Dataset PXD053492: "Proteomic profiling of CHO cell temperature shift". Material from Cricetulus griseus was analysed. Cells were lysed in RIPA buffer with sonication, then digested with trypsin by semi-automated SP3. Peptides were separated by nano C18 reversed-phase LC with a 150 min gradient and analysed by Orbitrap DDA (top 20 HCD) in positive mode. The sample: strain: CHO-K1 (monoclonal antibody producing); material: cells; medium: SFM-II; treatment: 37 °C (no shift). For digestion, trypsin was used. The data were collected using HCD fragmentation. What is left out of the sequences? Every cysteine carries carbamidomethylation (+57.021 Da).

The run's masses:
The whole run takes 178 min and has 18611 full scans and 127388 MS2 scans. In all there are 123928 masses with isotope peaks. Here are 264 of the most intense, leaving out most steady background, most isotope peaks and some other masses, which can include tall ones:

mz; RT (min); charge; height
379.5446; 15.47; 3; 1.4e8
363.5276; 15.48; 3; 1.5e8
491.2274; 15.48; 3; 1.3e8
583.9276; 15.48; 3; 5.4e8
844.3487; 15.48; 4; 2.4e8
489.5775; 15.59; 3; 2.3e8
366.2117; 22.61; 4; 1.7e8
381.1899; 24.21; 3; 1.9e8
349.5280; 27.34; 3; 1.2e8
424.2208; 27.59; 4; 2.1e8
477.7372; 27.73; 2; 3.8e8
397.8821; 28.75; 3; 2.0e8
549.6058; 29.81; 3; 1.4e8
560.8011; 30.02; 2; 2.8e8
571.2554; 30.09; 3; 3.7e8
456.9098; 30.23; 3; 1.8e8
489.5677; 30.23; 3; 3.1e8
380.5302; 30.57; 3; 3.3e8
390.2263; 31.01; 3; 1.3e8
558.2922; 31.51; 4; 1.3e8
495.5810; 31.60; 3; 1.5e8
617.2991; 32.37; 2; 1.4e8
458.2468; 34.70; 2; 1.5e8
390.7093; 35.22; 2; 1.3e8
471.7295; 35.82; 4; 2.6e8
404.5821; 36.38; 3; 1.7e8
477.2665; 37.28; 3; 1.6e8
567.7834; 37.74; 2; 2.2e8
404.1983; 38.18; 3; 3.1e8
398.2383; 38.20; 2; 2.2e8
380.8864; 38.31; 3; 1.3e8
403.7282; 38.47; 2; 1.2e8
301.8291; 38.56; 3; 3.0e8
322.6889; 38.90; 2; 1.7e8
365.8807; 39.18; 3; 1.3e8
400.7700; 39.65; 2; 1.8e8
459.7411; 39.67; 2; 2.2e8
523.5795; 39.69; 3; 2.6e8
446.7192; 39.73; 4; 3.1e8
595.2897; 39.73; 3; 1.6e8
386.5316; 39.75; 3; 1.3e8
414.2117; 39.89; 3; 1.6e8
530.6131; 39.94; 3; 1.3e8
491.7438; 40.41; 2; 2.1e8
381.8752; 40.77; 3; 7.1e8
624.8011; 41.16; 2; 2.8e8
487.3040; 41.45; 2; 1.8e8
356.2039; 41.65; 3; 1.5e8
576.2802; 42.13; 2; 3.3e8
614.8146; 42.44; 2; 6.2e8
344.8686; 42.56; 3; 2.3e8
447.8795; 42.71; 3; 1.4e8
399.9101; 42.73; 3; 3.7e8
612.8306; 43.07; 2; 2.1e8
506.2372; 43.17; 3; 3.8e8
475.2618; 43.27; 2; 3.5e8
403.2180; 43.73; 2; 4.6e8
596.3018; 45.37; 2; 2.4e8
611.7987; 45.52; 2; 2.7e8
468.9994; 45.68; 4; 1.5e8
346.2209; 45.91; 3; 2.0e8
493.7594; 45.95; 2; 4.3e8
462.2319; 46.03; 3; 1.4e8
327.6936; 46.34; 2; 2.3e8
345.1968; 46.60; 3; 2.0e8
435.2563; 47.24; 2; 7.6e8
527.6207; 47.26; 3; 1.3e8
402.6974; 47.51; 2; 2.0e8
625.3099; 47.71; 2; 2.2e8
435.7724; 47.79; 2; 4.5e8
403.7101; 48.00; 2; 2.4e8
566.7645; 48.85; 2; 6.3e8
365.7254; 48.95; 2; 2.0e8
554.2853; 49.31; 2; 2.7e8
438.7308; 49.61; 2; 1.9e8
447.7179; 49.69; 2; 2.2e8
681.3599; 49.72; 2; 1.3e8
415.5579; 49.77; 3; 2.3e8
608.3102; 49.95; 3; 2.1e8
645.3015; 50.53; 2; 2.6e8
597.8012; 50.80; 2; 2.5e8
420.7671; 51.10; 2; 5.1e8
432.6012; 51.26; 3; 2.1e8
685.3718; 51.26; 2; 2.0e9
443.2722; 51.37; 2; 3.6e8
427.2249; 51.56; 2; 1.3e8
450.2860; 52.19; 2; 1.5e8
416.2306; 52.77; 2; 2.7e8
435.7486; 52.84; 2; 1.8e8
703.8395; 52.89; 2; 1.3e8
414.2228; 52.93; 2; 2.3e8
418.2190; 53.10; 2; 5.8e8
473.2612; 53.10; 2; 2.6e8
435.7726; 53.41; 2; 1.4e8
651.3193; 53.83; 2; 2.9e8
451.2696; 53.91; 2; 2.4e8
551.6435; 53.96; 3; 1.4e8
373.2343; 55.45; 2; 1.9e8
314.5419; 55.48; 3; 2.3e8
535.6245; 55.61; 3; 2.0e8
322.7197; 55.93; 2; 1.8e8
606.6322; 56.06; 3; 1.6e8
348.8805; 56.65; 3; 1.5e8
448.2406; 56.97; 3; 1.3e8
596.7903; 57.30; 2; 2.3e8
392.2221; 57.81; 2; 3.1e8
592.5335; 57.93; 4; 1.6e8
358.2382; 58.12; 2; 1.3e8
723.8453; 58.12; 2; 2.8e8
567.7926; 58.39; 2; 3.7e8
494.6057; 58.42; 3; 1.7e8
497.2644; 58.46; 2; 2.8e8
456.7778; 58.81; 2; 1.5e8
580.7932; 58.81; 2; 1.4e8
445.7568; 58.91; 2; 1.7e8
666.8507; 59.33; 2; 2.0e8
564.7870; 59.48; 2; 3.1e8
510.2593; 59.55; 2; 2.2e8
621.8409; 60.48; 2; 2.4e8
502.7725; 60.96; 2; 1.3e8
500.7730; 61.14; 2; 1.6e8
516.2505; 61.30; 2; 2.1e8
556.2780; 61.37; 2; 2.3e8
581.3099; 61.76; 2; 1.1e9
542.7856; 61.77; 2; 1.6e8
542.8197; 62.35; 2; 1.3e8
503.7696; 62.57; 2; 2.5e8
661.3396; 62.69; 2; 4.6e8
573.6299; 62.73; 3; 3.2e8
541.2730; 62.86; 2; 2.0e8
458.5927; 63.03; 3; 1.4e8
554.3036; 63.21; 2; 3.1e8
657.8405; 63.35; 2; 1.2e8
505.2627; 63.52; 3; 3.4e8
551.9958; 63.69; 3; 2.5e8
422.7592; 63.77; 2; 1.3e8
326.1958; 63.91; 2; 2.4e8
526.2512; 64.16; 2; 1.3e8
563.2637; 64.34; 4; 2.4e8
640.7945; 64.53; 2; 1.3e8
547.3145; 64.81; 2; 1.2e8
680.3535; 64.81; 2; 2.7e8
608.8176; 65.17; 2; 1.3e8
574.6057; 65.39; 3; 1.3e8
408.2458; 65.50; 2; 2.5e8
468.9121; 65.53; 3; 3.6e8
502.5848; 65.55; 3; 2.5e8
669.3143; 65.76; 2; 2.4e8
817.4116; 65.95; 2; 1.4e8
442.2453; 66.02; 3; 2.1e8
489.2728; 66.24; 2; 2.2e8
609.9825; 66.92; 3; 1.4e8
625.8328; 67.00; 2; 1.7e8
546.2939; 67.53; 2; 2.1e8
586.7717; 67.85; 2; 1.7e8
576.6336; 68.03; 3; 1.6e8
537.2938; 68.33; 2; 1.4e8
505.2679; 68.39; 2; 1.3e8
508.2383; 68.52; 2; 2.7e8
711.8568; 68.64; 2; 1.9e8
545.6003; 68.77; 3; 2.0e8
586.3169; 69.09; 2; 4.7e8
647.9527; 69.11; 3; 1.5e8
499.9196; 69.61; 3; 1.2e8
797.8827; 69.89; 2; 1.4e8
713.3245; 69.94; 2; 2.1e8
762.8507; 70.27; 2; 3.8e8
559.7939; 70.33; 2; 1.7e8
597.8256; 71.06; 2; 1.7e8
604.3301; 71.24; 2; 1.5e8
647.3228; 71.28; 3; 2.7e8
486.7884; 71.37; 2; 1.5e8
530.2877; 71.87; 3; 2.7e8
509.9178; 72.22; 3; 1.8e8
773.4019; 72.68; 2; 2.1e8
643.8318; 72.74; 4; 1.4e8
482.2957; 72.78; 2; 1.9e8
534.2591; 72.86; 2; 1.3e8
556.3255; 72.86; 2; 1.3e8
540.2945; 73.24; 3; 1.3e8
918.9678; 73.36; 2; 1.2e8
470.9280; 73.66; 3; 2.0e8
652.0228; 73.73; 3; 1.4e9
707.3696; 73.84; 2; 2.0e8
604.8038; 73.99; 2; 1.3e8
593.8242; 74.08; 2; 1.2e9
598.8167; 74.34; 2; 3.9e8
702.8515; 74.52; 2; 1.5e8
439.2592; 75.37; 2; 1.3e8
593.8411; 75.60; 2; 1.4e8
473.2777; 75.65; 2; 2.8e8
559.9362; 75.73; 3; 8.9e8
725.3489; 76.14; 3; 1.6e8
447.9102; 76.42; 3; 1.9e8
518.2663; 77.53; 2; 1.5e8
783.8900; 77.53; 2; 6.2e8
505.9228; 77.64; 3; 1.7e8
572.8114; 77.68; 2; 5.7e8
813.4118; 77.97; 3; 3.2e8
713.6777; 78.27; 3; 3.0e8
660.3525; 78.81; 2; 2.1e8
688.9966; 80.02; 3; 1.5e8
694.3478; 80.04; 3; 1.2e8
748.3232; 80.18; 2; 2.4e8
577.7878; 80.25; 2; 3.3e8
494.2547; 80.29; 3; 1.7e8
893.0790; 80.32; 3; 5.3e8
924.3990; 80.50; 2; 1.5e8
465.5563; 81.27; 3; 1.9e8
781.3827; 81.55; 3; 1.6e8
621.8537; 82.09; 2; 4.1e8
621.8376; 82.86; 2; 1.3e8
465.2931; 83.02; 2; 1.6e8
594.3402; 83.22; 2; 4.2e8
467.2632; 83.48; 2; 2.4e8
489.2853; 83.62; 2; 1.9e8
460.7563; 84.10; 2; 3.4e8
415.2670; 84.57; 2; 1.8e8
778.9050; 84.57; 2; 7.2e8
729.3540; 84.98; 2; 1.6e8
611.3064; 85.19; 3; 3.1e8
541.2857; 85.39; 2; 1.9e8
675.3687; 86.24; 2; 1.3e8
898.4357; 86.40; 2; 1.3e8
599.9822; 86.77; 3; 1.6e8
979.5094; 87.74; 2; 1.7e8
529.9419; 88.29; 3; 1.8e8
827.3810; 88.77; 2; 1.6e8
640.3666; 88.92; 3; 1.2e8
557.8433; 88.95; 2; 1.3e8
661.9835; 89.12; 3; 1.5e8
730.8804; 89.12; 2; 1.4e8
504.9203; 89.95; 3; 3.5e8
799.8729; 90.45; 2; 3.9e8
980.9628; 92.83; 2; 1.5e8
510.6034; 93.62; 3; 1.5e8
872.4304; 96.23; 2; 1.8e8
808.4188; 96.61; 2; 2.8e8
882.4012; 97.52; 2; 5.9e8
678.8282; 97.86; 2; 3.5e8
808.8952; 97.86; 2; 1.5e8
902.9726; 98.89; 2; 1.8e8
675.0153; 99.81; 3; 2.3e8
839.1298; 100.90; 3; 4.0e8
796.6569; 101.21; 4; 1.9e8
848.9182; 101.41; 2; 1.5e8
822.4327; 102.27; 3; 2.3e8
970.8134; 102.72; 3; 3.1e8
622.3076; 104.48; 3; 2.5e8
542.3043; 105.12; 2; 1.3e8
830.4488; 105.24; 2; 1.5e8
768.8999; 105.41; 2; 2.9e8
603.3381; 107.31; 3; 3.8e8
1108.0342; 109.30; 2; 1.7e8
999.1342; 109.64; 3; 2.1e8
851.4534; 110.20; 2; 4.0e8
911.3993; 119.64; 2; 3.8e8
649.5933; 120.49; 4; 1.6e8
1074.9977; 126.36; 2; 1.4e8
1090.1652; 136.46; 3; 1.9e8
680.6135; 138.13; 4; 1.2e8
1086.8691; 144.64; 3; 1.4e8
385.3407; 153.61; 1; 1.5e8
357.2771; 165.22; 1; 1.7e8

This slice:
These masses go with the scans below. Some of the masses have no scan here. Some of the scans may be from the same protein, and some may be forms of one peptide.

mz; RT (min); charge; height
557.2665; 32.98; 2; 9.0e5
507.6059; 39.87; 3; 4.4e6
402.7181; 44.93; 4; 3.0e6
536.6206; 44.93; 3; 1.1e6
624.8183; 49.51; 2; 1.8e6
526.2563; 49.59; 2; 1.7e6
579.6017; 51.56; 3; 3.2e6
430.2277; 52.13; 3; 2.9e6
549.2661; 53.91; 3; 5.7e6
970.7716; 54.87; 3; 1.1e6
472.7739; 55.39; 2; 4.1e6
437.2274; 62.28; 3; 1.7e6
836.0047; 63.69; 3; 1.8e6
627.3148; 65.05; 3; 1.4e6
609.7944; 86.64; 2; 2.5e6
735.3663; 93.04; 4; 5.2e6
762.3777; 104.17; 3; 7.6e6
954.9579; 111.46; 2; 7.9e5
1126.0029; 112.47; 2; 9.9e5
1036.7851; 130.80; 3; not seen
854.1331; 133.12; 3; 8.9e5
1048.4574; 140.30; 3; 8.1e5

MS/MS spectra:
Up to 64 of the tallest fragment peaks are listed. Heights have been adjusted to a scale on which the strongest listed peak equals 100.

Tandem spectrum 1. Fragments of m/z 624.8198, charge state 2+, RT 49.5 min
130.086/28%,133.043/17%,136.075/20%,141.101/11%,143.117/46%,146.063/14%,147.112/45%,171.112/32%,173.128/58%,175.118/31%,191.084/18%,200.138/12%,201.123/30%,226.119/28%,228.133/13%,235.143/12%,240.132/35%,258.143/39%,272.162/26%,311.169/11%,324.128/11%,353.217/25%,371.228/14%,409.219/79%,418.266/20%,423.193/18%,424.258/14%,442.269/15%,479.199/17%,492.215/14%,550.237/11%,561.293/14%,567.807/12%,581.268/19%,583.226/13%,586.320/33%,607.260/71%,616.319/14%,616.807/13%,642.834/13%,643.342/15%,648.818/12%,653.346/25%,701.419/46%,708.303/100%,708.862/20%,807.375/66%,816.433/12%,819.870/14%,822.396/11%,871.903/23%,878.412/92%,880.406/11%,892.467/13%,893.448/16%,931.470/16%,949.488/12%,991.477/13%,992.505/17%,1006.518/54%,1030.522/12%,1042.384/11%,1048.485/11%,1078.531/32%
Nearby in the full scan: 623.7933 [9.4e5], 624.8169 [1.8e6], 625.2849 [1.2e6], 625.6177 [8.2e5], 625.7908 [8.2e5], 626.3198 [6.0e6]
Ion assignments: 175.118 y1 | 479.199 y4 | 550.237 y5 | 607.260 y6 | 708.303 y7 | 807.375 y8 | 878.412 y9 | 1078.531 y11 | 171.112 b2 | 258.143 b3 | 371.228 b4 | 442.269 b5 | 240.132 b3-H2O | 353.217 b4-H2O | 424.258 b5-H2O | 143.117 a2 | 173.128 internal-SI-CO | 201.123 internal-SI | 133.043 imm. C(cam)
Suggested sequence: AVSIAVTGAGSCR, firm
Source protein: Dystroglycan 1 (Dag1, A0A9J7K4Y0)

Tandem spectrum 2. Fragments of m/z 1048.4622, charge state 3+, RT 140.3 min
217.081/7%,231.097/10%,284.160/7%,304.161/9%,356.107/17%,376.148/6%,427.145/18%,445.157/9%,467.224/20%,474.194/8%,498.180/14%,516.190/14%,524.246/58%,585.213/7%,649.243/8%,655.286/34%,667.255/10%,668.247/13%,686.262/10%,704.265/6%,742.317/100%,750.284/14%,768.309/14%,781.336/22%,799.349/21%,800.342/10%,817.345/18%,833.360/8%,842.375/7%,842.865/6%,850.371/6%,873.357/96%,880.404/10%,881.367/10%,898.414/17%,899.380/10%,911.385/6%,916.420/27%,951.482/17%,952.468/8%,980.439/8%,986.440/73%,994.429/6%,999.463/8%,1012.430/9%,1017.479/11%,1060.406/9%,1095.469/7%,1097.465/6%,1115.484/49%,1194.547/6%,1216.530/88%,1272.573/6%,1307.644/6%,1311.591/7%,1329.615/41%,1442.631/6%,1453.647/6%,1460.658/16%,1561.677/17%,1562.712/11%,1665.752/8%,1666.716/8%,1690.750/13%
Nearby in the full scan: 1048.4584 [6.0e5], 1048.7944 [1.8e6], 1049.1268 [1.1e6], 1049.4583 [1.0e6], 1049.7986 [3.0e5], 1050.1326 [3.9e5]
Ion assignments: 304.161 y2 | 467.224 y3 | 524.246 y4 | 655.286 y5 | 742.317 y6 | 873.357 y7 | 986.440 y8 | 1115.484 y9 | 1216.530 y10 | 1329.615 y11 | 1460.658 y12 | 1690.750 y14 | 445.157 b4 | 516.190 b5 | 704.265 b7 | 916.420 b9 | 1017.479 b10 | 1097.465 y9-H2O | 1311.591 y11-H2O | 1442.631 y12-H2O | 356.107 b3-H2O | 427.145 b4-H2O | 498.180 b5-H2O | 585.213 b6-H2O | 686.262 b7-H2O | 799.349 b8-H2O | 898.414 b9-H2O | 999.463 b10-H2O | 231.097 a2 | 217.081 internal-SE
Suggested sequence: EEDAASTLVTGSEYETMLTEIMSMGYER, firm
Source protein: UV excision repair protein RAD23 (H671_3g9524, A0A061IDF3)

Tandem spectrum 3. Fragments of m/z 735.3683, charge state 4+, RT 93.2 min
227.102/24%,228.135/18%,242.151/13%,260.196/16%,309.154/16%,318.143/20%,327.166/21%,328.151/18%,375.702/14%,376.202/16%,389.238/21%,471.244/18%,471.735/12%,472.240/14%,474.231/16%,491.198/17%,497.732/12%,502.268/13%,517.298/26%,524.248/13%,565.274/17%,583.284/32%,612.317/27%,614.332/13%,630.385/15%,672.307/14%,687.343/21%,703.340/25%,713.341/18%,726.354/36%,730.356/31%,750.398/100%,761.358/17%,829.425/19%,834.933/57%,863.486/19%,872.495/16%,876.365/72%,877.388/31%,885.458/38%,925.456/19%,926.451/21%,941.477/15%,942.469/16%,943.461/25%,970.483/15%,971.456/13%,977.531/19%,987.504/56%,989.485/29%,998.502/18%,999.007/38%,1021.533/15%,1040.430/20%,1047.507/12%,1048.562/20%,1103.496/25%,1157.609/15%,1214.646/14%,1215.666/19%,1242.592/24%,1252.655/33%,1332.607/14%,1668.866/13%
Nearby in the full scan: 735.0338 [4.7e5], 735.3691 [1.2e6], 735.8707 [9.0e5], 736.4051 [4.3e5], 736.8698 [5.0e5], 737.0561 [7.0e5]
Ion assignments: 750.398 y6 | 375.702 y6²⁺ | 863.486 y7 | 977.531 y8 | 1048.562 y9 | 1252.655 y11 | 1668.866 y15 | 834.933 y15²⁺ | 885.458 y16²⁺ | 998.502 y18²⁺ | 583.284 b5 | 730.356 b6 | 829.425 b7 | 943.461 b8 | 941.477 y17-NH3²⁺ | 989.485 y18-H2O²⁺ | 565.274 b5-H2O | 925.456 b8-H2O | 926.451 b8-NH3 | 309.154 internal-QPT-H2O | 318.143 internal-PGY | 327.166 internal-QPT | 328.151 internal-PET | 687.343 internal-PTQFVN | 999.007 y18²⁺+i
Suggested sequence: QQPTQFVNPETPGYVGFANLPNQVHR, good
Source protein: Septin (Septin2, A0A8C2LWT2)
Probable co-eluting peptide: APQETYADIGGLDNQIQEIK (3+), giving 260.196 y2 | 389.238 y3 | 517.298 y4 | 630.385 y5 | 1103.496 b11 | 1157.609 y10 | 1214.646 y11

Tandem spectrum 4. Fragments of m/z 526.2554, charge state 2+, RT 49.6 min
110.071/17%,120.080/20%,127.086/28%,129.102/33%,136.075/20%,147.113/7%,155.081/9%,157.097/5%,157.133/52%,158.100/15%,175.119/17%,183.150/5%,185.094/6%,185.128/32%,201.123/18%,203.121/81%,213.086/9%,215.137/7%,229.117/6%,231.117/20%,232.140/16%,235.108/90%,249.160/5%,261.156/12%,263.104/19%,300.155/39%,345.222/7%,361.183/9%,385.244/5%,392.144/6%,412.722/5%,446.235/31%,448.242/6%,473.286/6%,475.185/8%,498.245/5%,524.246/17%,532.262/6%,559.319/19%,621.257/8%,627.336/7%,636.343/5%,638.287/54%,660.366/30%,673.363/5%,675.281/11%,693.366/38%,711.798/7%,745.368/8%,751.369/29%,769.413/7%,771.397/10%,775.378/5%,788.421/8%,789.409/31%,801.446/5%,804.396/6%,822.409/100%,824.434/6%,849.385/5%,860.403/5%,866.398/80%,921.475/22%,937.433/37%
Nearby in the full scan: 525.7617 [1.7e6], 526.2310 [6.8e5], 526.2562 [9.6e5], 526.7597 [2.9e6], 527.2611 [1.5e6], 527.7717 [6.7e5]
Ion assignments: 147.113 y1 | 261.156 y2 | 446.235 y4 | 559.319 y5 | 660.366 y6 | 789.409 y7 | 263.104 b2 | 392.144 b3 | 129.102 y1-H2O | 771.397 y7-H2O | 475.185 b4-H2O | 235.108 a2 | 120.080 imm. F
Suggested sequence: DFETIGQNK, firm
Source protein: Myoferlin (Myof, A0A9J7JD84)
Probable co-eluting peptide: LADINYEGR (2+), giving 175.119 y1 | 185.128 b2 | 232.140 y2 | 300.155 b3 | 361.183 y3 | 524.246 y4 | 638.287 y5 | 751.369 y6 | 866.398 y7 | 937.433 y8

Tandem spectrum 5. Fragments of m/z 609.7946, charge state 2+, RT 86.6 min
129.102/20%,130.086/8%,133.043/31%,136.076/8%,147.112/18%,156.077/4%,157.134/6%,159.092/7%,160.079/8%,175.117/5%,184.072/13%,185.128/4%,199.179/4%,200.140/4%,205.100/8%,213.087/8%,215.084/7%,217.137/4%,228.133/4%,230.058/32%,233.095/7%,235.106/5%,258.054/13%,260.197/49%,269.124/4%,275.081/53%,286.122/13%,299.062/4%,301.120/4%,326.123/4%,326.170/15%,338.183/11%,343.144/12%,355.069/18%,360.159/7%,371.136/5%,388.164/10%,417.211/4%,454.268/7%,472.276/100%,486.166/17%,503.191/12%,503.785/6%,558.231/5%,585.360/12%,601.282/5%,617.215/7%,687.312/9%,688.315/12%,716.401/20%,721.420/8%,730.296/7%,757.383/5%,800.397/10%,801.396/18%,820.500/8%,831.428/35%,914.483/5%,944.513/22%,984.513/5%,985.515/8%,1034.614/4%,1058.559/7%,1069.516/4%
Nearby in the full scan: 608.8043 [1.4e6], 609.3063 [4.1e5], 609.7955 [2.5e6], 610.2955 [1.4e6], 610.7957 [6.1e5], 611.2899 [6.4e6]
Ion assignments: 147.112 y1 | 260.197 y2 | 472.276 y4 | 585.360 y5 | 716.401 y6 | 831.428 y7 | 944.513 y8 | 1058.559 y9 | 275.081 b2 | 388.164 b3 | 503.191 b4 | 129.102 y1-H2O | 130.086 y1-NH3 | 454.268 y4-H2O | 258.054 b2-NH3 | 371.136 b3-NH3 | 486.166 b4-NH3 | 730.296 b6-NH3 | 133.043 a1 | 601.282 p-NH3²⁺ | 200.140 internal-NL-CO | 213.087 internal-PD | 228.133 internal-NL | 326.170 internal-IPD | 360.159 internal-LDM
Suggested sequence: CNLDMIPDLK, firm
Source protein: Myoferlin (Myof, A0A9J7JD84)

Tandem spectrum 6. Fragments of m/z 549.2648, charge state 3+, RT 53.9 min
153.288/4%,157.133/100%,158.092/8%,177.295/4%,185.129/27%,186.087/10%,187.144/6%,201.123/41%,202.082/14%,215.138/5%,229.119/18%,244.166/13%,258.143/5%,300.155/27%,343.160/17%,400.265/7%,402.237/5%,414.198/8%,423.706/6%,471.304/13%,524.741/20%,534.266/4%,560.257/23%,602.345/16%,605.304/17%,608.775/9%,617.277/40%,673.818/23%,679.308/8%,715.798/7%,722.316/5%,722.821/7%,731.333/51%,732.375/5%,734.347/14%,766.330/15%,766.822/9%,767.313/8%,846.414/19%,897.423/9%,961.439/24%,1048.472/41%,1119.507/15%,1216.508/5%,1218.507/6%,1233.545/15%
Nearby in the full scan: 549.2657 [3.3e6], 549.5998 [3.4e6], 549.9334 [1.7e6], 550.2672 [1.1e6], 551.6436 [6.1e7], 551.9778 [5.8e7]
Ion assignments: 244.166 y2 | 400.265 y3 | 471.304 y4 | 602.345 y5 | 846.414 y7 | 423.706 y7²⁺ | 961.439 y8 | 1048.472 y9 | 524.741 y9²⁺ | 1119.507 y10 | 560.257 y10²⁺ | 1233.545 y11 | 617.277 y11²⁺ | 673.818 y12²⁺ | 731.333 y13²⁺ | 185.129 b2 | 300.155 b3 | 1216.508 y11-NH3 | 608.775 y11-NH3²⁺ | 722.821 y13-NH3²⁺ | 157.133 a2 | 158.092 internal-NA-CO | 186.087 internal-NA | 201.123 internal-LD-CO | 229.119 internal-LD | 343.160 internal-DIN | 414.198 internal-DINA
Suggested sequence: ALDINASDDEMARPK, firm
Source protein: Acylamino-acid-releasing enzyme (Apeh, G3H8F2)

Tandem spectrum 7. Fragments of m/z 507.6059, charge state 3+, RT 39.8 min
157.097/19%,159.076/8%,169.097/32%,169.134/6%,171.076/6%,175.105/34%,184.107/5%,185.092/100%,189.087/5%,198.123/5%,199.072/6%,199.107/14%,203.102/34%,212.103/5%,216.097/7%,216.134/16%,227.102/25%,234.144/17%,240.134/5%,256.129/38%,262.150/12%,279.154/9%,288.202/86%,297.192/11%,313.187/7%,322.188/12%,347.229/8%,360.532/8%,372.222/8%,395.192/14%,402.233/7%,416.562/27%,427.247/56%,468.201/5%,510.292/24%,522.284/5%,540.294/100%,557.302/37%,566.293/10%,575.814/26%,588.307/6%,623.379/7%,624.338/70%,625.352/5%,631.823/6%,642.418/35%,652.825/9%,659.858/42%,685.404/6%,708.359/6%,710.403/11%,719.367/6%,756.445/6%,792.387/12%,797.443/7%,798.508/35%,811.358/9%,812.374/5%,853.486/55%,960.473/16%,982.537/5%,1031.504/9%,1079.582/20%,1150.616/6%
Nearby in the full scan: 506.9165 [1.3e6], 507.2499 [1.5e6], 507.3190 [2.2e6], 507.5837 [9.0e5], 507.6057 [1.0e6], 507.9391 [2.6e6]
Ion assignments: 288.202 y2 | 557.302 y5 | 279.154 y5²⁺ | 685.404 y6 | 853.486 y8 | 427.247 y8²⁺ | 982.537 y9 | 1079.582 y10 | 540.294 y10²⁺ | 1150.616 y11 | 575.814 y11²⁺ | 624.338 y12²⁺ | 416.562 y12³⁺ | 659.858 y13²⁺ | 203.102 b2 | 185.092 b2-H2O | 256.129 b3-H2O | 522.284 b11-H2O²⁺ | 175.105 a2 | 169.097 internal-AP | 199.107 internal-PE-CO | 227.102 internal-PE | 240.134 internal-APA | 297.192 internal-PAK | 395.192 internal-PAPE | 566.293 internal-PAKPGD
Suggested sequence: TTAPAPEPAKPGDLR, firm
Source protein: Zinc finger CCCH domain-containing protein 18 isoform X1 (Zc3h18, A0A9J7FTE6)
Probable co-eluting peptide: ESSSIYISK (2+), giving 234.144 y2 | 347.229 y3 | 510.292 y4 | 623.379 y5 | 710.403 y6 | 797.443 y7

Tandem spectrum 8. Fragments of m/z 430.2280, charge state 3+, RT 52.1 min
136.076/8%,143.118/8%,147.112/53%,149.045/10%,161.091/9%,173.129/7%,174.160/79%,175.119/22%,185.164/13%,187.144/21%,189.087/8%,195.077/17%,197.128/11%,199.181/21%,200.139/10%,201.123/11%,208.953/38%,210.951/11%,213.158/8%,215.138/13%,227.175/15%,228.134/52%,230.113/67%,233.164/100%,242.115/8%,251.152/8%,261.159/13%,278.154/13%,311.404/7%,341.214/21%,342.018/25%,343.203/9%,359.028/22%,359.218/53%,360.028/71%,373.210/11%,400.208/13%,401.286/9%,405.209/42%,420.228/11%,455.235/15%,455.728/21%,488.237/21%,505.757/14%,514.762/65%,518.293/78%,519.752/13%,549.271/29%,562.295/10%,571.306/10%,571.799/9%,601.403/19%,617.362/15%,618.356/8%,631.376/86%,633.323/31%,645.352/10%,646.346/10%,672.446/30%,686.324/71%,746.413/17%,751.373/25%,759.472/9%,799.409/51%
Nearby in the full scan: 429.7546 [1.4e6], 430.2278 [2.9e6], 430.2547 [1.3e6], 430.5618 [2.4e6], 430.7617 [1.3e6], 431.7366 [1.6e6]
Ion assignments: 147.112 y1 | 278.154 y2 | 420.228 y4 | 549.271 y5 | 686.324 y6 | 799.409 y7 | 400.208 y7²⁺ | 514.762 y9²⁺ | 571.306 y10²⁺ | 261.159 b2 | 455.235 y8-H2O²⁺ | 455.728 y8-NH3²⁺ | 505.757 y9-H2O²⁺ | 562.295 y10-H2O²⁺ | 233.164 a2
Suggested sequence: FLTQIHEAAMK, firm
Source protein: Myoferlin (Myof, A0A9J7JD84)
Probable co-eluting peptide: GGILITER (2+), giving 175.119 y1 | 228.134 b3 | 405.209 y3 | 518.293 y4 | 631.376 y5

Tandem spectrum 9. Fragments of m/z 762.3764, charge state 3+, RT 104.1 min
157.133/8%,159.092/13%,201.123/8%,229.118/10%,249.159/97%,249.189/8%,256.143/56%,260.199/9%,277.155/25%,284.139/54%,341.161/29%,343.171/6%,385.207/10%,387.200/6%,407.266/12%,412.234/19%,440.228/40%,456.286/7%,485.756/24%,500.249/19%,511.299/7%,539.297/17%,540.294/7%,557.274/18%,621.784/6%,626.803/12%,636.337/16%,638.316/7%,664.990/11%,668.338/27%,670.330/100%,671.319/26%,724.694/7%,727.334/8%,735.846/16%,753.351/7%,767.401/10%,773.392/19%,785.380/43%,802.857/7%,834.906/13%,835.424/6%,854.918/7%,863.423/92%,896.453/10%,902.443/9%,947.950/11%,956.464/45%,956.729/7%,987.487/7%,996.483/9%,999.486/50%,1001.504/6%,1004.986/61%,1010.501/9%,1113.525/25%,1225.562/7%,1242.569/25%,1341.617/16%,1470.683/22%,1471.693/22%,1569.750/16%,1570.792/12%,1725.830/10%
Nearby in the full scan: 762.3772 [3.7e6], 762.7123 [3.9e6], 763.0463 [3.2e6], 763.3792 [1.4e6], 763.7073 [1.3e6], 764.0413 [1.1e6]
Ion assignments: 260.199 y2 | 407.266 y3 | 636.337 y5 | 773.392 y6 | 387.200 y6²⁺ | 902.443 y7 | 999.486 y8 | 500.249 y8²⁺ | 1113.525 y9 | 557.274 y9²⁺ | 1242.569 y10 | 621.784 y10²⁺ | 1341.617 y11 | 671.319 y11²⁺ | 1470.683 y12 | 735.846 y12²⁺ | 1569.750 y13 | 785.380 y13²⁺ | 834.906 y14²⁺ | 1725.830 y15 | 863.423 y15²⁺ | 956.464 y16²⁺ | 1004.986 y17²⁺ | 670.330 y17³⁺ | 277.155 b2 | 1225.562 y10-NH3 | 727.334 y12-NH3²⁺ | 854.918 y15-NH3²⁺ | 947.950 y16-NH3²⁺ | 996.483 y17-NH3²⁺ | 249.159 a2 | 201.123 internal-VE-CO | 229.118 internal-VE | 256.143 internal-PW-CO | 284.139 internal-PW | 341.161 internal-PWG | 385.207 internal-GVVE | 440.228 internal-PWGV | 539.297 internal-PWGVV | 668.338 internal-PWGVVE | 159.092 imm. W | 1471.693 y12+i
Suggested sequence: LYPWGVVEVENPEHNDFLK, firm
Source protein: Septin (Septin2, A0A8C2LWT2)

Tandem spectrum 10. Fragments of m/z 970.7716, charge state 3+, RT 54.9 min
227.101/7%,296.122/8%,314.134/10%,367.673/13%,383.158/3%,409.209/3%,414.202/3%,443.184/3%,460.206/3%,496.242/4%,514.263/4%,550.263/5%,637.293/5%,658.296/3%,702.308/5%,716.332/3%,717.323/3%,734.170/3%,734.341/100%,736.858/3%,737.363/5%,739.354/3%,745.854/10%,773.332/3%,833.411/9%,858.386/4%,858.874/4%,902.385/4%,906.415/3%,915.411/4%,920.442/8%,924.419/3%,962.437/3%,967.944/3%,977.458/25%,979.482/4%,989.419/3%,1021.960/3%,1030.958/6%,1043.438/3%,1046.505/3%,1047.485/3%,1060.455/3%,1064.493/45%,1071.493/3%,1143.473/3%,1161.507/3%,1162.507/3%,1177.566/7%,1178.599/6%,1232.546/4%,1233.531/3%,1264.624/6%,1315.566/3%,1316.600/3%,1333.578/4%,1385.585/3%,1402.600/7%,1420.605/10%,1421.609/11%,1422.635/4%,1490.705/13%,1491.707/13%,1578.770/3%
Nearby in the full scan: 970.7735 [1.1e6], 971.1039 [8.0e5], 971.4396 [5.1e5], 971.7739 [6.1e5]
Ion assignments: 550.263 y6 | 637.293 y7 | 734.341 y8 | 367.673 y8²⁺ | 833.411 y9 | 920.442 y10 | 977.458 y11 | 1064.493 y12 | 1177.566 y13 | 1264.624 y14 | 1490.705 y16 | 745.854 y16²⁺ | 460.206 b4 | 773.332 b7 | 902.385 b8 | 989.419 b9 | 1060.455 b10 | 1161.507 b11 | 1232.546 b12 | 1333.578 b13 | 1420.605 b14 | 716.332 y8-H2O | 717.323 y8-NH3 | 1046.505 y12-H2O | 1047.485 y12-NH3 | 736.858 y16-H2O²⁺ | 443.184 b4-NH3 | 314.134 b6-NH3²⁺ | 1143.473 b11-H2O | 1315.566 b13-H2O | 658.296 b13-H2O²⁺ | 1402.600 b14-H2O | 702.308 b14-NH3²⁺ | 858.874 b17-NH3²⁺ | 915.411 b18-NH3²⁺ | 1030.958 b21-NH3²⁺ | 227.101 internal-PE | 737.363 y16-H2O²⁺+i | 1162.507 b11+i | 1421.609 b14+i | 1491.707 y16+i
Suggested sequence: EDKSPSEESATATSPESISGSVPSSGSSGR, firm
Source protein: UV excision repair protein RAD23 (H671_3g9524, A0A061IDF3)

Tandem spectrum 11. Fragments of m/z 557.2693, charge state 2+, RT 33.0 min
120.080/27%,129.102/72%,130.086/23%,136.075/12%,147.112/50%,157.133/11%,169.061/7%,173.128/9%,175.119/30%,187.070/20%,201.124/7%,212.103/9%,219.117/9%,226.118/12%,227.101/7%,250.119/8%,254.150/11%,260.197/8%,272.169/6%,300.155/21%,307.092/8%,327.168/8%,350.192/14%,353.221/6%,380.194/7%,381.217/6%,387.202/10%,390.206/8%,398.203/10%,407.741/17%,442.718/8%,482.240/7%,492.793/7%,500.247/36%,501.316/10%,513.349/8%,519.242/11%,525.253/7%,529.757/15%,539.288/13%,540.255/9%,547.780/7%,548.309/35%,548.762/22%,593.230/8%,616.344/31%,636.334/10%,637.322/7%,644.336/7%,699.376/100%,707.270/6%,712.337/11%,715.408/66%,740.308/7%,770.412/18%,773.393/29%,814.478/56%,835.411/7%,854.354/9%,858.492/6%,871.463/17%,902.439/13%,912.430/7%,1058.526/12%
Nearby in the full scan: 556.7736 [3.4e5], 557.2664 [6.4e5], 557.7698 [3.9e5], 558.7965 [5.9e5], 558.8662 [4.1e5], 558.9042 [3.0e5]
Against scan 9, this peptide measures about 1171.58 Da lighter. The peaks in common include that scan's y2, y5, y6, y6²⁺, y7 and y8²⁺.
Ion assignments: 147.112 y1 | 260.197 y2 | 636.334 y5 | 773.393 y6 | 387.202 y6²⁺ | 902.439 y7 | 500.247 y8²⁺ | 212.103 b2 | 707.270 b6 | 854.354 b7 | 129.102 y1-H2O | 130.086 y1-NH3 | 442.718 y7-H2O²⁺ | 548.762 p-NH3²⁺ | 593.230 internal-PEHND | 120.080 imm. F
Suggested sequence: NPEHNDFLK, firm
Source protein: Septin (Septin2, A0A8C2LWT2)

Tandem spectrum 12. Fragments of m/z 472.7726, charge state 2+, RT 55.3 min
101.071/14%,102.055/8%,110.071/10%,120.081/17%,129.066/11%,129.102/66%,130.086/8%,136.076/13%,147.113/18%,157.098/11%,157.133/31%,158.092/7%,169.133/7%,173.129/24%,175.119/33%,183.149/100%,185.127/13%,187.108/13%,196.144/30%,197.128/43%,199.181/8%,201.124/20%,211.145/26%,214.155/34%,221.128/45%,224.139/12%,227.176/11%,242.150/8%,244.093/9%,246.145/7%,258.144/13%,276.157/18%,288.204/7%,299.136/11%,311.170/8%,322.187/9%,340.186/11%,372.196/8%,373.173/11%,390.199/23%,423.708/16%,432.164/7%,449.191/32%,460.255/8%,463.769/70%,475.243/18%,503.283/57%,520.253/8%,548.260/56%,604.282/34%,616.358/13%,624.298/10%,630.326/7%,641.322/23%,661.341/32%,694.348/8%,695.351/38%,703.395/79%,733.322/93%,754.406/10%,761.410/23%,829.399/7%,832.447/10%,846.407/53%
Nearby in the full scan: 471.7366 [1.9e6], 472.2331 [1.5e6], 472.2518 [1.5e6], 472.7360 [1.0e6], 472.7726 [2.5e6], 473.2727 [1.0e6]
Ion assignments: 147.113 y1 | 276.157 y2 | 390.199 y3 | 503.283 y4 | 703.395 y6 | 242.150 b2 | 129.102 y1-H2O | 130.086 y1-NH3 | 258.144 y2-H2O | 373.173 y3-NH3 | 224.139 b2-H2O | 311.170 b3-H2O | 101.071 a1 | 214.155 a2 | 463.769 p-H2O²⁺ | 102.055 imm. E
Suggested sequence: QISLLNEK, firm
Source protein: Myoferlin (Myof, A0A9J7JD84)

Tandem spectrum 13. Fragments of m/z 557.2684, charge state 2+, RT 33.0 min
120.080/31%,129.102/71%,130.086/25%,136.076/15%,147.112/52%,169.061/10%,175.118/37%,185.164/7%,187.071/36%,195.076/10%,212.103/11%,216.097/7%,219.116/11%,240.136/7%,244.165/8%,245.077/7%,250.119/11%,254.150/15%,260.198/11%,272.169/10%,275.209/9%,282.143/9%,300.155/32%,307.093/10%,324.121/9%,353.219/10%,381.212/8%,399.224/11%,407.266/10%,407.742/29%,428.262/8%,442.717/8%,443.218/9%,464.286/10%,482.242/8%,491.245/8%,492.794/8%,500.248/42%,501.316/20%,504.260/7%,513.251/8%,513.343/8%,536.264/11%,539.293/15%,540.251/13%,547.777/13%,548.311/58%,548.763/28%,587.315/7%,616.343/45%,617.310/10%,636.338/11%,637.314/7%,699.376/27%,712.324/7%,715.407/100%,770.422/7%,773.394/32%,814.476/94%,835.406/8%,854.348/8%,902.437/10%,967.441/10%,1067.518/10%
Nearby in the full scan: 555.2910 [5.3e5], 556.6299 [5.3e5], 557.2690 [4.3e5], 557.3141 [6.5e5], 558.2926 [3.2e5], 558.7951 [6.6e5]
The same precursor as scan 11 and at about the same time. The peaks in common include that scan's b2, b7, y1, y2, y5, y6, y7 and y8²⁺.
Ion assignments: 147.112 y1 | 260.198 y2 | 407.266 y3 | 636.338 y5 | 773.394 y6 | 902.437 y7 | 500.248 y8²⁺ | 212.103 b2 | 854.348 b7 | 967.441 b8 | 129.102 y1-H2O | 130.086 y1-NH3 | 442.717 y7-H2O²⁺ | 491.245 y8-H2O²⁺ | 195.076 b2-NH3 | 324.121 b3-NH3 | 548.763 p-NH3²⁺ | 120.080 imm. F | 443.218 y7-H2O²⁺+i
Suggested sequence: NPEHNDFLK, firm
Source protein: Septin (Septin2, A0A8C2LWT2)

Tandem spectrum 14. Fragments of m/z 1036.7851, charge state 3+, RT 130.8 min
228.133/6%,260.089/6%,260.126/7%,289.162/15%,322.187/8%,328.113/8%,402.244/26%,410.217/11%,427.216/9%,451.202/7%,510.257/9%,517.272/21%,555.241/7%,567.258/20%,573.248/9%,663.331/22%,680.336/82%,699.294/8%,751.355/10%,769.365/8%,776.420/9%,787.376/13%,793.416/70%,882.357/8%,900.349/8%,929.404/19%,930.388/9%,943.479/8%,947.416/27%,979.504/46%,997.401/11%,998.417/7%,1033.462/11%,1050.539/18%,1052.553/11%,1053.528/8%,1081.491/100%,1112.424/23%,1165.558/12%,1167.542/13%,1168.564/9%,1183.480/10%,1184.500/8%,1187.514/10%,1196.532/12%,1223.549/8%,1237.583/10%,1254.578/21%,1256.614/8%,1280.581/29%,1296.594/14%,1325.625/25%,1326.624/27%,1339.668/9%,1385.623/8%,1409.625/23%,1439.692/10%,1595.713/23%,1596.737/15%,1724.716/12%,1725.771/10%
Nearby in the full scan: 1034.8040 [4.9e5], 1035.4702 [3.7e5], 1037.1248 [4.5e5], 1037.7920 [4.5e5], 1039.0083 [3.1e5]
Ion assignments: 289.162 y2 | 402.244 y3 | 517.272 y4 | 680.336 y5 | 793.416 y6 | 979.504 y7 | 1050.539 y8 | 1165.558 y9 | 1280.581 y10 | 1409.625 y11 | 1595.713 y12 | 1081.491 y17²⁺ | 260.126 b3 | 573.248 b6 | 787.376 b8 | 947.416 b9 | 555.241 b6-H2O | 769.365 b8-H2O | 929.404 b9-H2O | 228.133 internal-IN | 427.216 internal-PSEL | 567.258 internal-PPGWE
Suggested sequence: TASPSELTCPPGWEWEDDAWIYDINR, good
Source protein: Myoferlin (Myof, A0A9J7JD84)

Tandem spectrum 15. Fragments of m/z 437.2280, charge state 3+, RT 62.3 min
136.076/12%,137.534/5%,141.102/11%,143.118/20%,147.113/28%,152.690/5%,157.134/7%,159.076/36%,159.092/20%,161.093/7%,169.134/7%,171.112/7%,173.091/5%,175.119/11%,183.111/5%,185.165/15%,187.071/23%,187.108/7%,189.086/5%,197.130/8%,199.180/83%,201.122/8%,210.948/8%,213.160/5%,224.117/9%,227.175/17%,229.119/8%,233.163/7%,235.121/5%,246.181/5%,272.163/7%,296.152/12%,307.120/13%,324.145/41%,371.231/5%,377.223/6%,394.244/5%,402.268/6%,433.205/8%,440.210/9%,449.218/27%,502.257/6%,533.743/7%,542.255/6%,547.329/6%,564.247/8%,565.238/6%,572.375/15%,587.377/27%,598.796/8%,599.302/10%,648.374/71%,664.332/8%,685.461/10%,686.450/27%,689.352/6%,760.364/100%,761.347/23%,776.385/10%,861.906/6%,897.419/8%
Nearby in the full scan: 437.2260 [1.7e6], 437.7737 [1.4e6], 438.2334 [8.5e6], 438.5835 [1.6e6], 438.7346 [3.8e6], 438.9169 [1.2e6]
Ion assignments: 147.113 y1 | 433.205 y4 | 564.247 y5 | 760.364 y7 | 897.419 y8 | 449.218 y8²⁺ | 542.255 y9²⁺ | 598.796 y10²⁺ | 227.175 b2 | 440.210 y8-H2O²⁺ | 533.743 y9-NH3²⁺ | 199.180 a2 | 159.092 imm. W | 599.302 y10²⁺+i
Suggested sequence: LLWHPVMNGDK, firm
Source protein: Myoferlin (Myof, A0A9J7JD84)

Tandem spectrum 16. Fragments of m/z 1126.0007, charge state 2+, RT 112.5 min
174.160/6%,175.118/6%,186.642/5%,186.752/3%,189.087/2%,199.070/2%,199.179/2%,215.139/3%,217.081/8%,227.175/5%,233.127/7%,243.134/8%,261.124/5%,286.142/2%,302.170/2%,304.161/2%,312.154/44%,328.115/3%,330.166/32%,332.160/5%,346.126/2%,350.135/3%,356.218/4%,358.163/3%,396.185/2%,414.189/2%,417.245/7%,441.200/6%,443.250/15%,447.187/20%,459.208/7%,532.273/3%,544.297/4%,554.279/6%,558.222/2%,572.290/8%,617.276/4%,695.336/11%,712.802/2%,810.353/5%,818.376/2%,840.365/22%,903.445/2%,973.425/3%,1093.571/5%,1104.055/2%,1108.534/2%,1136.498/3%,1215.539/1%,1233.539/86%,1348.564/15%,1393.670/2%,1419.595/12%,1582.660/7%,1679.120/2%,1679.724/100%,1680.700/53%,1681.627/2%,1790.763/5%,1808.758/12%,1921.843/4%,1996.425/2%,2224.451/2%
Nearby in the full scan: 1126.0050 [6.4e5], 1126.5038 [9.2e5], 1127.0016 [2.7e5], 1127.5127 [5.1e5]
Ion assignments: 175.118 y1 | 304.161 y2 | 417.245 y3 | 532.273 y4 | 695.336 y5 | 810.353 y6 | 973.425 y7 | 1136.498 y8 | 1233.539 y9 | 617.276 y9²⁺ | 1348.564 y10 | 1419.595 y11 | 1582.660 y12 | 1679.724 y13 | 840.365 y13²⁺ | 1808.758 y14 | 1921.843 y15 | 217.081 b2 | 330.166 b3 | 443.250 b4 | 572.290 b5 | 903.445 b8 | 1215.539 y9-H2O | 1790.763 y14-H2O | 199.070 b2-H2O | 312.154 b3-H2O | 554.279 b5-H2O | 189.087 a2 | 302.170 a3 | 544.297 a5 | 199.179 internal-IL-CO | 215.139 internal-TI | 227.175 internal-IL | 233.127 internal-PY-CO | 243.134 internal-LE | 261.124 internal-PY | 332.160 internal-PYA | 350.135 internal-YAD | 356.218 internal-ILE | 358.163 internal-DIE | 447.187 internal-PYAD
Suggested sequence: DTILEPYADPYYDYDIER, firm
Source protein: Zinc finger CCCH domain-containing protein 18 isoform X1 (Zc3h18, A0A9J7FTE6)

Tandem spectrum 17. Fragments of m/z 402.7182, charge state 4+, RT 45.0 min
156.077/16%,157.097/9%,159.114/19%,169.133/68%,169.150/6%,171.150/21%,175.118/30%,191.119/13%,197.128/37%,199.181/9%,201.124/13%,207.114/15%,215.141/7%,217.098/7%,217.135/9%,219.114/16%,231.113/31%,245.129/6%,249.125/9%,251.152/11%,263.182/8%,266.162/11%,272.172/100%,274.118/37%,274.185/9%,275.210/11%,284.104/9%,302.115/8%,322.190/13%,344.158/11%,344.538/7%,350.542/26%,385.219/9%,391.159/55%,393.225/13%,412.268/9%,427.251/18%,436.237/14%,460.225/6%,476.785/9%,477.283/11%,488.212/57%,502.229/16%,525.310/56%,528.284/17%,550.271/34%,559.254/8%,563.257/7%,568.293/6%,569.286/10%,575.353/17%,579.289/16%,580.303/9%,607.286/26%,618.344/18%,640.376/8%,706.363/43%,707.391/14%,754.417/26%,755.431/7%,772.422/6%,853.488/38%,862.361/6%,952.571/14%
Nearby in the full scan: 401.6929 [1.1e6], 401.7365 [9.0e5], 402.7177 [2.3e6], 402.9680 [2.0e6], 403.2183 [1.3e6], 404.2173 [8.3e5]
Ion assignments: 275.210 y2 | 412.268 y3 | 263.182 y4²⁺ | 640.376 y5 | 754.417 y6 | 853.488 y7 | 427.251 y7²⁺ | 952.571 y8 | 476.785 y8²⁺ | 525.310 y9²⁺ | 350.542 y9³⁺ | 219.114 b2 | 391.159 b4 | 488.212 b5 | 559.254 b6 | 191.119 a2 | 477.283 y8²⁺+i
Suggested sequence: FAGDPAPVVNDIHKK, firm
Source protein: Dystroglycan 1 (Dag1, A0A9J7K4Y0)

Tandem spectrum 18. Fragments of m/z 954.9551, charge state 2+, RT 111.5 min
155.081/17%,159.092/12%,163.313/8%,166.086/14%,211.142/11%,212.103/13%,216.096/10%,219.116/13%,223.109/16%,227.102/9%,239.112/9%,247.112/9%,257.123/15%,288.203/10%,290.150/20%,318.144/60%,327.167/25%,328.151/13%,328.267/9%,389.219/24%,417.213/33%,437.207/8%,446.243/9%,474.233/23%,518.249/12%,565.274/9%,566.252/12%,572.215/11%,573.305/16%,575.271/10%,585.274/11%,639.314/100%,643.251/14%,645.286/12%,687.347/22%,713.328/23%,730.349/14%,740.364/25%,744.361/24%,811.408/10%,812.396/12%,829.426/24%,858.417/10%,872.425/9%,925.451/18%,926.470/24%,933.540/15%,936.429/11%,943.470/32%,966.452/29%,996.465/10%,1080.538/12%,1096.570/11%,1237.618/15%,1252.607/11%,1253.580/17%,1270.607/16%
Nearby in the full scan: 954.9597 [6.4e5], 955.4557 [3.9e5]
Relative to scan 3, the neutral mass is about 1029.55 Da lighter. Recurring here: scan 3's b6, b7 and b8. Shifted by that mass: that scan's y11 to 223.109 (y2 here), y15 to 639.314 (y6 here).
Ion assignments: 166.086 y1 | 223.109 y2 | 639.314 y6 | 740.364 y7 | 966.452 y9 | 257.123 b2 | 730.349 b6 | 829.426 b7 | 943.470 b8 | 1270.607 b11 | 239.112 b2-H2O | 437.207 b4-H2O | 565.274 b5-H2O | 566.252 b5-NH3 | 713.328 b6-NH3 | 811.408 b7-H2O | 812.396 b7-NH3 | 925.451 b8-H2O | 1252.607 b11-H2O | 1253.580 b11-NH3 | 155.081 internal-PG | 212.103 internal-NP | 227.102 internal-PE | 318.144 internal-PGY | 327.167 internal-QPT | 328.151 internal-PET | 417.213 internal-PGYV | 474.233 internal-PTQF | 573.305 internal-PTQFV | 645.286 internal-PETPGY | 687.347 internal-PTQFVN
Suggested sequence: QQPTQFVNPETPGYVGF, firm
Source protein: Septin (Septin2, A0A8C2LWT2)

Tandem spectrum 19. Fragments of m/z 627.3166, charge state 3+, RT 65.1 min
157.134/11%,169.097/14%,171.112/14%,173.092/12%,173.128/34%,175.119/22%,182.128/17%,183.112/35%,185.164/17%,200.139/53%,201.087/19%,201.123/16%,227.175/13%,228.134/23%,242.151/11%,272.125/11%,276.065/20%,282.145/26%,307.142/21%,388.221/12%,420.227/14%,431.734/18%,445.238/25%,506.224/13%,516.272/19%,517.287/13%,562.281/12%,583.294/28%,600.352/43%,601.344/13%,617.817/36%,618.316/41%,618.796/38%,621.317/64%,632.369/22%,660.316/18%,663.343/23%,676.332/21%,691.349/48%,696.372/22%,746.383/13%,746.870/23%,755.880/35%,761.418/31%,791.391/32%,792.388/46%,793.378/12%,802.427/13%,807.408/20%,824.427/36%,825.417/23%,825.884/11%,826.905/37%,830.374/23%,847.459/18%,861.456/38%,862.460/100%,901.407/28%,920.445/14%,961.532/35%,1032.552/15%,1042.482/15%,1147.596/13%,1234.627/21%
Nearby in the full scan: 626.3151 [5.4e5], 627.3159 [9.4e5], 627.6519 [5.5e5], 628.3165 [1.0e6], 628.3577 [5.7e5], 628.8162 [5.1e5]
Ion assignments: 632.369 y5 | 761.418 y6 | 862.460 y7 | 431.734 y7²⁺ | 961.532 y8 | 1147.596 y10 | 1234.627 y11 | 617.817 y11²⁺ | 691.349 y12²⁺ | 755.880 y13²⁺ | 791.391 y14²⁺ | 826.905 y15²⁺ | 228.134 b2 | 746.870 y13-H2O²⁺ | 282.145 b3-NH3 | 830.374 b8-H2O | 901.407 b9-H2O | 200.139 a2 | 621.317 p-H2O³⁺ | 171.112 internal-VA | 173.092 internal-AE-CO | 173.128 internal-VT-CO | 183.112 internal-VT-H2O | 201.087 internal-AE | 201.123 internal-VT | 242.151 internal-VAA | 272.125 internal-AAE | 618.316 y11²⁺+i
Suggested sequence: QVAAEFSDAVTEETVRK, firm
Source protein: Prolyl 3-hydroxylase OGFOD1 (H671_3g8736, A0A061IFR3)

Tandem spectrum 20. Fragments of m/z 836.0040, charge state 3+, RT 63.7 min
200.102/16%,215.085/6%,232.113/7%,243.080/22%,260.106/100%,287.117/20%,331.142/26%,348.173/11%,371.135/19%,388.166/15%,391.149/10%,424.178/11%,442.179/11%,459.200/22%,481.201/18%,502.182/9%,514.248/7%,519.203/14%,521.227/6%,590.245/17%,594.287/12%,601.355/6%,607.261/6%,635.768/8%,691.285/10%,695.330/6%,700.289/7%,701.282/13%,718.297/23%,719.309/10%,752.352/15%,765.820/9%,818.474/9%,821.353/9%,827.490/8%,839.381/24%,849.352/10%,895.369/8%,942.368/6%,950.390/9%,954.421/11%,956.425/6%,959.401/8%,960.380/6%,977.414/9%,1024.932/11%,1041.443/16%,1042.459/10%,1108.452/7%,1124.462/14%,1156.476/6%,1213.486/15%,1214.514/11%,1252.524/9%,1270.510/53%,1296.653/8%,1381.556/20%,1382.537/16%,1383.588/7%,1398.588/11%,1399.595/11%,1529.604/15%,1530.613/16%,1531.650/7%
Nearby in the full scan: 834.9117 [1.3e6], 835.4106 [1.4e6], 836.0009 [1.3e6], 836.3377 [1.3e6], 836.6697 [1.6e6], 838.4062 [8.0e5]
Ion assignments: 287.117 y2 | 424.178 y3 | 481.201 y4 | 594.287 y5 | 695.330 y6 | 348.173 y6²⁺ | 752.352 y7 | 839.381 y8 | 954.421 y9 | 1041.443 y10 | 521.227 y10²⁺ | 1156.476 y11 | 1213.486 y12 | 1270.510 y13 | 635.768 y13²⁺ | 1398.588 y14 | 1529.604 y15 | 260.106 b2 | 331.142 b3 | 459.200 b4 | 590.245 b5 | 718.297 b6 | 849.352 b7 | 977.414 b8 | 1108.452 b9 | 1252.524 y13-H2O | 1381.556 y14-NH3 | 691.285 y14-NH3²⁺ | 950.390 y18-NH3²⁺ | 243.080 b2-NH3 | 442.179 b4-NH3 | 700.289 b6-H2O | 701.282 b6-NH3 | 959.401 b8-H2O | 960.380 b8-NH3 | 232.113 a2 | 821.353 a7 | 200.102 internal-QA | 388.166 internal-QMQ | 391.149 internal-MQM | 1399.595 y14+i | 1530.613 y15+i
Suggested sequence: MQAQMQMQMQGGDSDSGTLGHHM, firm
Source protein: Septin (Septin2, A0A8C2LWT2)

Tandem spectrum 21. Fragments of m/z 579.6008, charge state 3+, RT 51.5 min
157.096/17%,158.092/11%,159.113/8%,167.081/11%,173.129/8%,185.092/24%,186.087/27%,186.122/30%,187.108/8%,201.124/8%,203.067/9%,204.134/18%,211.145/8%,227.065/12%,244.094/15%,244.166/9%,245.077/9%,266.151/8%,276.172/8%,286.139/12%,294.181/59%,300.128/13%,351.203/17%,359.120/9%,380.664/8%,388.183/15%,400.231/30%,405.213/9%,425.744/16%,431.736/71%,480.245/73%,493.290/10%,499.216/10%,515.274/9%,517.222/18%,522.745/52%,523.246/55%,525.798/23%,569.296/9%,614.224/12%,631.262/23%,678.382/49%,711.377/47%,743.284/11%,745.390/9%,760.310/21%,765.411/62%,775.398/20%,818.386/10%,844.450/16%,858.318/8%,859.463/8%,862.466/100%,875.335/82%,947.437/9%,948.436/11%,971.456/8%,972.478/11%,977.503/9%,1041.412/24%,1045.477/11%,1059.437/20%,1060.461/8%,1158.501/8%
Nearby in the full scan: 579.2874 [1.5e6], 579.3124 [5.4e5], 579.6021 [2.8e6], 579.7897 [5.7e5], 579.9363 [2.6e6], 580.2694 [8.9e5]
Ion assignments: 294.181 y2 | 480.245 y4 | 678.382 y6 | 765.411 y7 | 862.466 y8 | 431.736 y8²⁺ | 977.503 y9 | 186.122 b2 | 388.183 b4 | 517.222 b5 | 631.262 b6 | 760.310 b7 | 380.664 b7²⁺ | 875.335 b8 | 1158.501 b11 | 276.172 y2-H2O | 405.213 y3-H2O | 844.450 y8-H2O | 499.216 b5-H2O | 743.284 b7-NH3 | 858.318 b8-NH3 | 1041.412 b10-H2O | 157.096 internal-VG | 159.113 internal-SV-CO | 167.081 internal-PS-H2O | 185.092 internal-PS | 187.108 internal-SV | 203.067 internal-SD | 227.065 internal-DE-H2O | 244.094 internal-EN | 245.077 internal-DE | 286.139 internal-VGE | 359.120 internal-DEN | 569.296 internal-PSVVGE
Suggested sequence: GKSDENEDPSVVGEFK, firm
Source protein: Myoferlin (Myof, A0A9J7JD84)

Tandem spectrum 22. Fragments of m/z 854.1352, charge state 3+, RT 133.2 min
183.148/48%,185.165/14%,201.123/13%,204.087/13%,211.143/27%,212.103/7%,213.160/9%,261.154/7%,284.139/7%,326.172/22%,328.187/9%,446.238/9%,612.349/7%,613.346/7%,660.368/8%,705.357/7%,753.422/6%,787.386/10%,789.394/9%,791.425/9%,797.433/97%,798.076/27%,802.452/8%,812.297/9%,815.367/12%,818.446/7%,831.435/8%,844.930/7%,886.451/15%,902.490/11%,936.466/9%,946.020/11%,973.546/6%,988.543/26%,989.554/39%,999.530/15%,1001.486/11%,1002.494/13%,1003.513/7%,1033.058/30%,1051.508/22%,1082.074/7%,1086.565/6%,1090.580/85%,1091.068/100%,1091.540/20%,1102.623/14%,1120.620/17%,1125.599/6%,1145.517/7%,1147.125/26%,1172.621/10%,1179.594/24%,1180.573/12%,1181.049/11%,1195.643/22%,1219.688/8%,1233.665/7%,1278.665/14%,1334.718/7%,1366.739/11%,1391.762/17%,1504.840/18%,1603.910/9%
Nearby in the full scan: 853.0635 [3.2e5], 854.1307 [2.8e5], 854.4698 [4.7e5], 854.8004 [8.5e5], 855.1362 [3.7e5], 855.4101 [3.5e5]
Against scan 4, the neutral mass is about 1508.89 Da heavier. Recurring here: that scan's y2, y4 and y6.
Ion assignments: 261.154 y2 | 446.238 y4 | 660.368 y6 | 936.466 y8 | 1051.508 y9 | 1179.594 y10 | 1278.665 y11 | 1391.762 y12 | 1504.840 y13 | 1603.910 y14 | 802.452 y14²⁺ | 946.020 y17²⁺ | 989.554 y18²⁺ | 1033.058 y19²⁺ | 1090.580 y20²⁺ | 1147.125 y21²⁺ | 1195.643 y22²⁺ | 797.433 y22³⁺ | 1082.074 y20-NH3²⁺ | 326.172 internal-PLD
Suggested sequence: GIPLDSSSSLVIIVKDFETIGQNK, firm
Source protein: Myoferlin (Myof, A0A9J7JD84)

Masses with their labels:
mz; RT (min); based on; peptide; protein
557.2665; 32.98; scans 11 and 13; NPEHNDFLK; Septin2
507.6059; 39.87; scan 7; TTAPAPEPAKPGDLR; Zc3h18
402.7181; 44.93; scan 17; FAGDPAPVVNDIHKK; Dag1
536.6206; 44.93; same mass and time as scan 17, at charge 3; FAGDPAPVVNDIHKK; Dag1
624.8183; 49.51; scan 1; AVSIAVTGAGSCR; Dag1
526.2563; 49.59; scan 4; DFETIGQNK; Myof
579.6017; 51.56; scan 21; GKSDENEDPSVVGEFK; Myof
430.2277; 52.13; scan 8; FLTQIHEAAMK; Myof
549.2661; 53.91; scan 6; ALDINASDDEMARPK; Apeh
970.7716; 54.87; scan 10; EDKSPSEESATATSPESISGSVPSSGSSGR; UV excision repair protein RAD23 (A0A061IDF3)
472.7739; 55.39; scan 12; QISLLNEK; Myof
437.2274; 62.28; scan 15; LLWHPVMNGDK; Myof
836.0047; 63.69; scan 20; MQAQMQMQMQGGDSDSGTLGHHM; Septin2
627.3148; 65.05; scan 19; QVAAEFSDAVTEETVRK; Prolyl 3-hydroxylase OGFOD1 (A0A061IFR3)
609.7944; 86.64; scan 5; CNLDMIPDLK; Myof
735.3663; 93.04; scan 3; QQPTQFVNPETPGYVGFANLPNQVHR; Septin2
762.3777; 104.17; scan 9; LYPWGVVEVENPEHNDFLK; Septin2
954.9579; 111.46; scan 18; QQPTQFVNPETPGYVGF; Septin2
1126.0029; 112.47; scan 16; DTILEPYADPYYDYDIER; Zc3h18
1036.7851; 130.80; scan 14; TASPSELTCPPGWEWEDDAWIYDINR; Myof
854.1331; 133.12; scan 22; GIPLDSSSSLVIIVKDFETIGQNK; Myof
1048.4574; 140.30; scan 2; EEDAASTLVTGSEYETMLTEIMSMGYER; UV excision repair protein RAD23 (A0A061IDF3)

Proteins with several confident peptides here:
- Scans 1 and 17: 2 peptides of Dystroglycan 1 (Dag1, A0A9J7K4Y0). These scans cover residues 612-626 and 702-714 of its 895 residues.
- Scans 2 and 10: 2 peptides of UV excision repair protein RAD23 (H671_3g9524, A0A061IDF3). These scans cover residues 120-177 of its 390 residues.
- Scans 3, 9, 11, 13, 18 and 20: 5 peptides of Septin (Septin2, A0A8C2LWT2). These scans cover residues 4-29, 257-275 and 339-361 of its 361 residues.
- Scans 4, 5, 8, 12, 14, 15, 21 and 22: 8 peptides of Myoferlin (Myof, A0A9J7JD84). These scans cover residues 56-79, 103-110, 729-739, 961-986, 1248-1258, 1525-1540 and 1938-1947 of its 2080 residues.
- Scans 7 and 16: 2 peptides of Zinc finger CCCH domain-containing protein 18 isoform X1 (Zc3h18, A0A9J7FTE6). These scans cover residues 447-464 and 738-752 of its 1038 residues.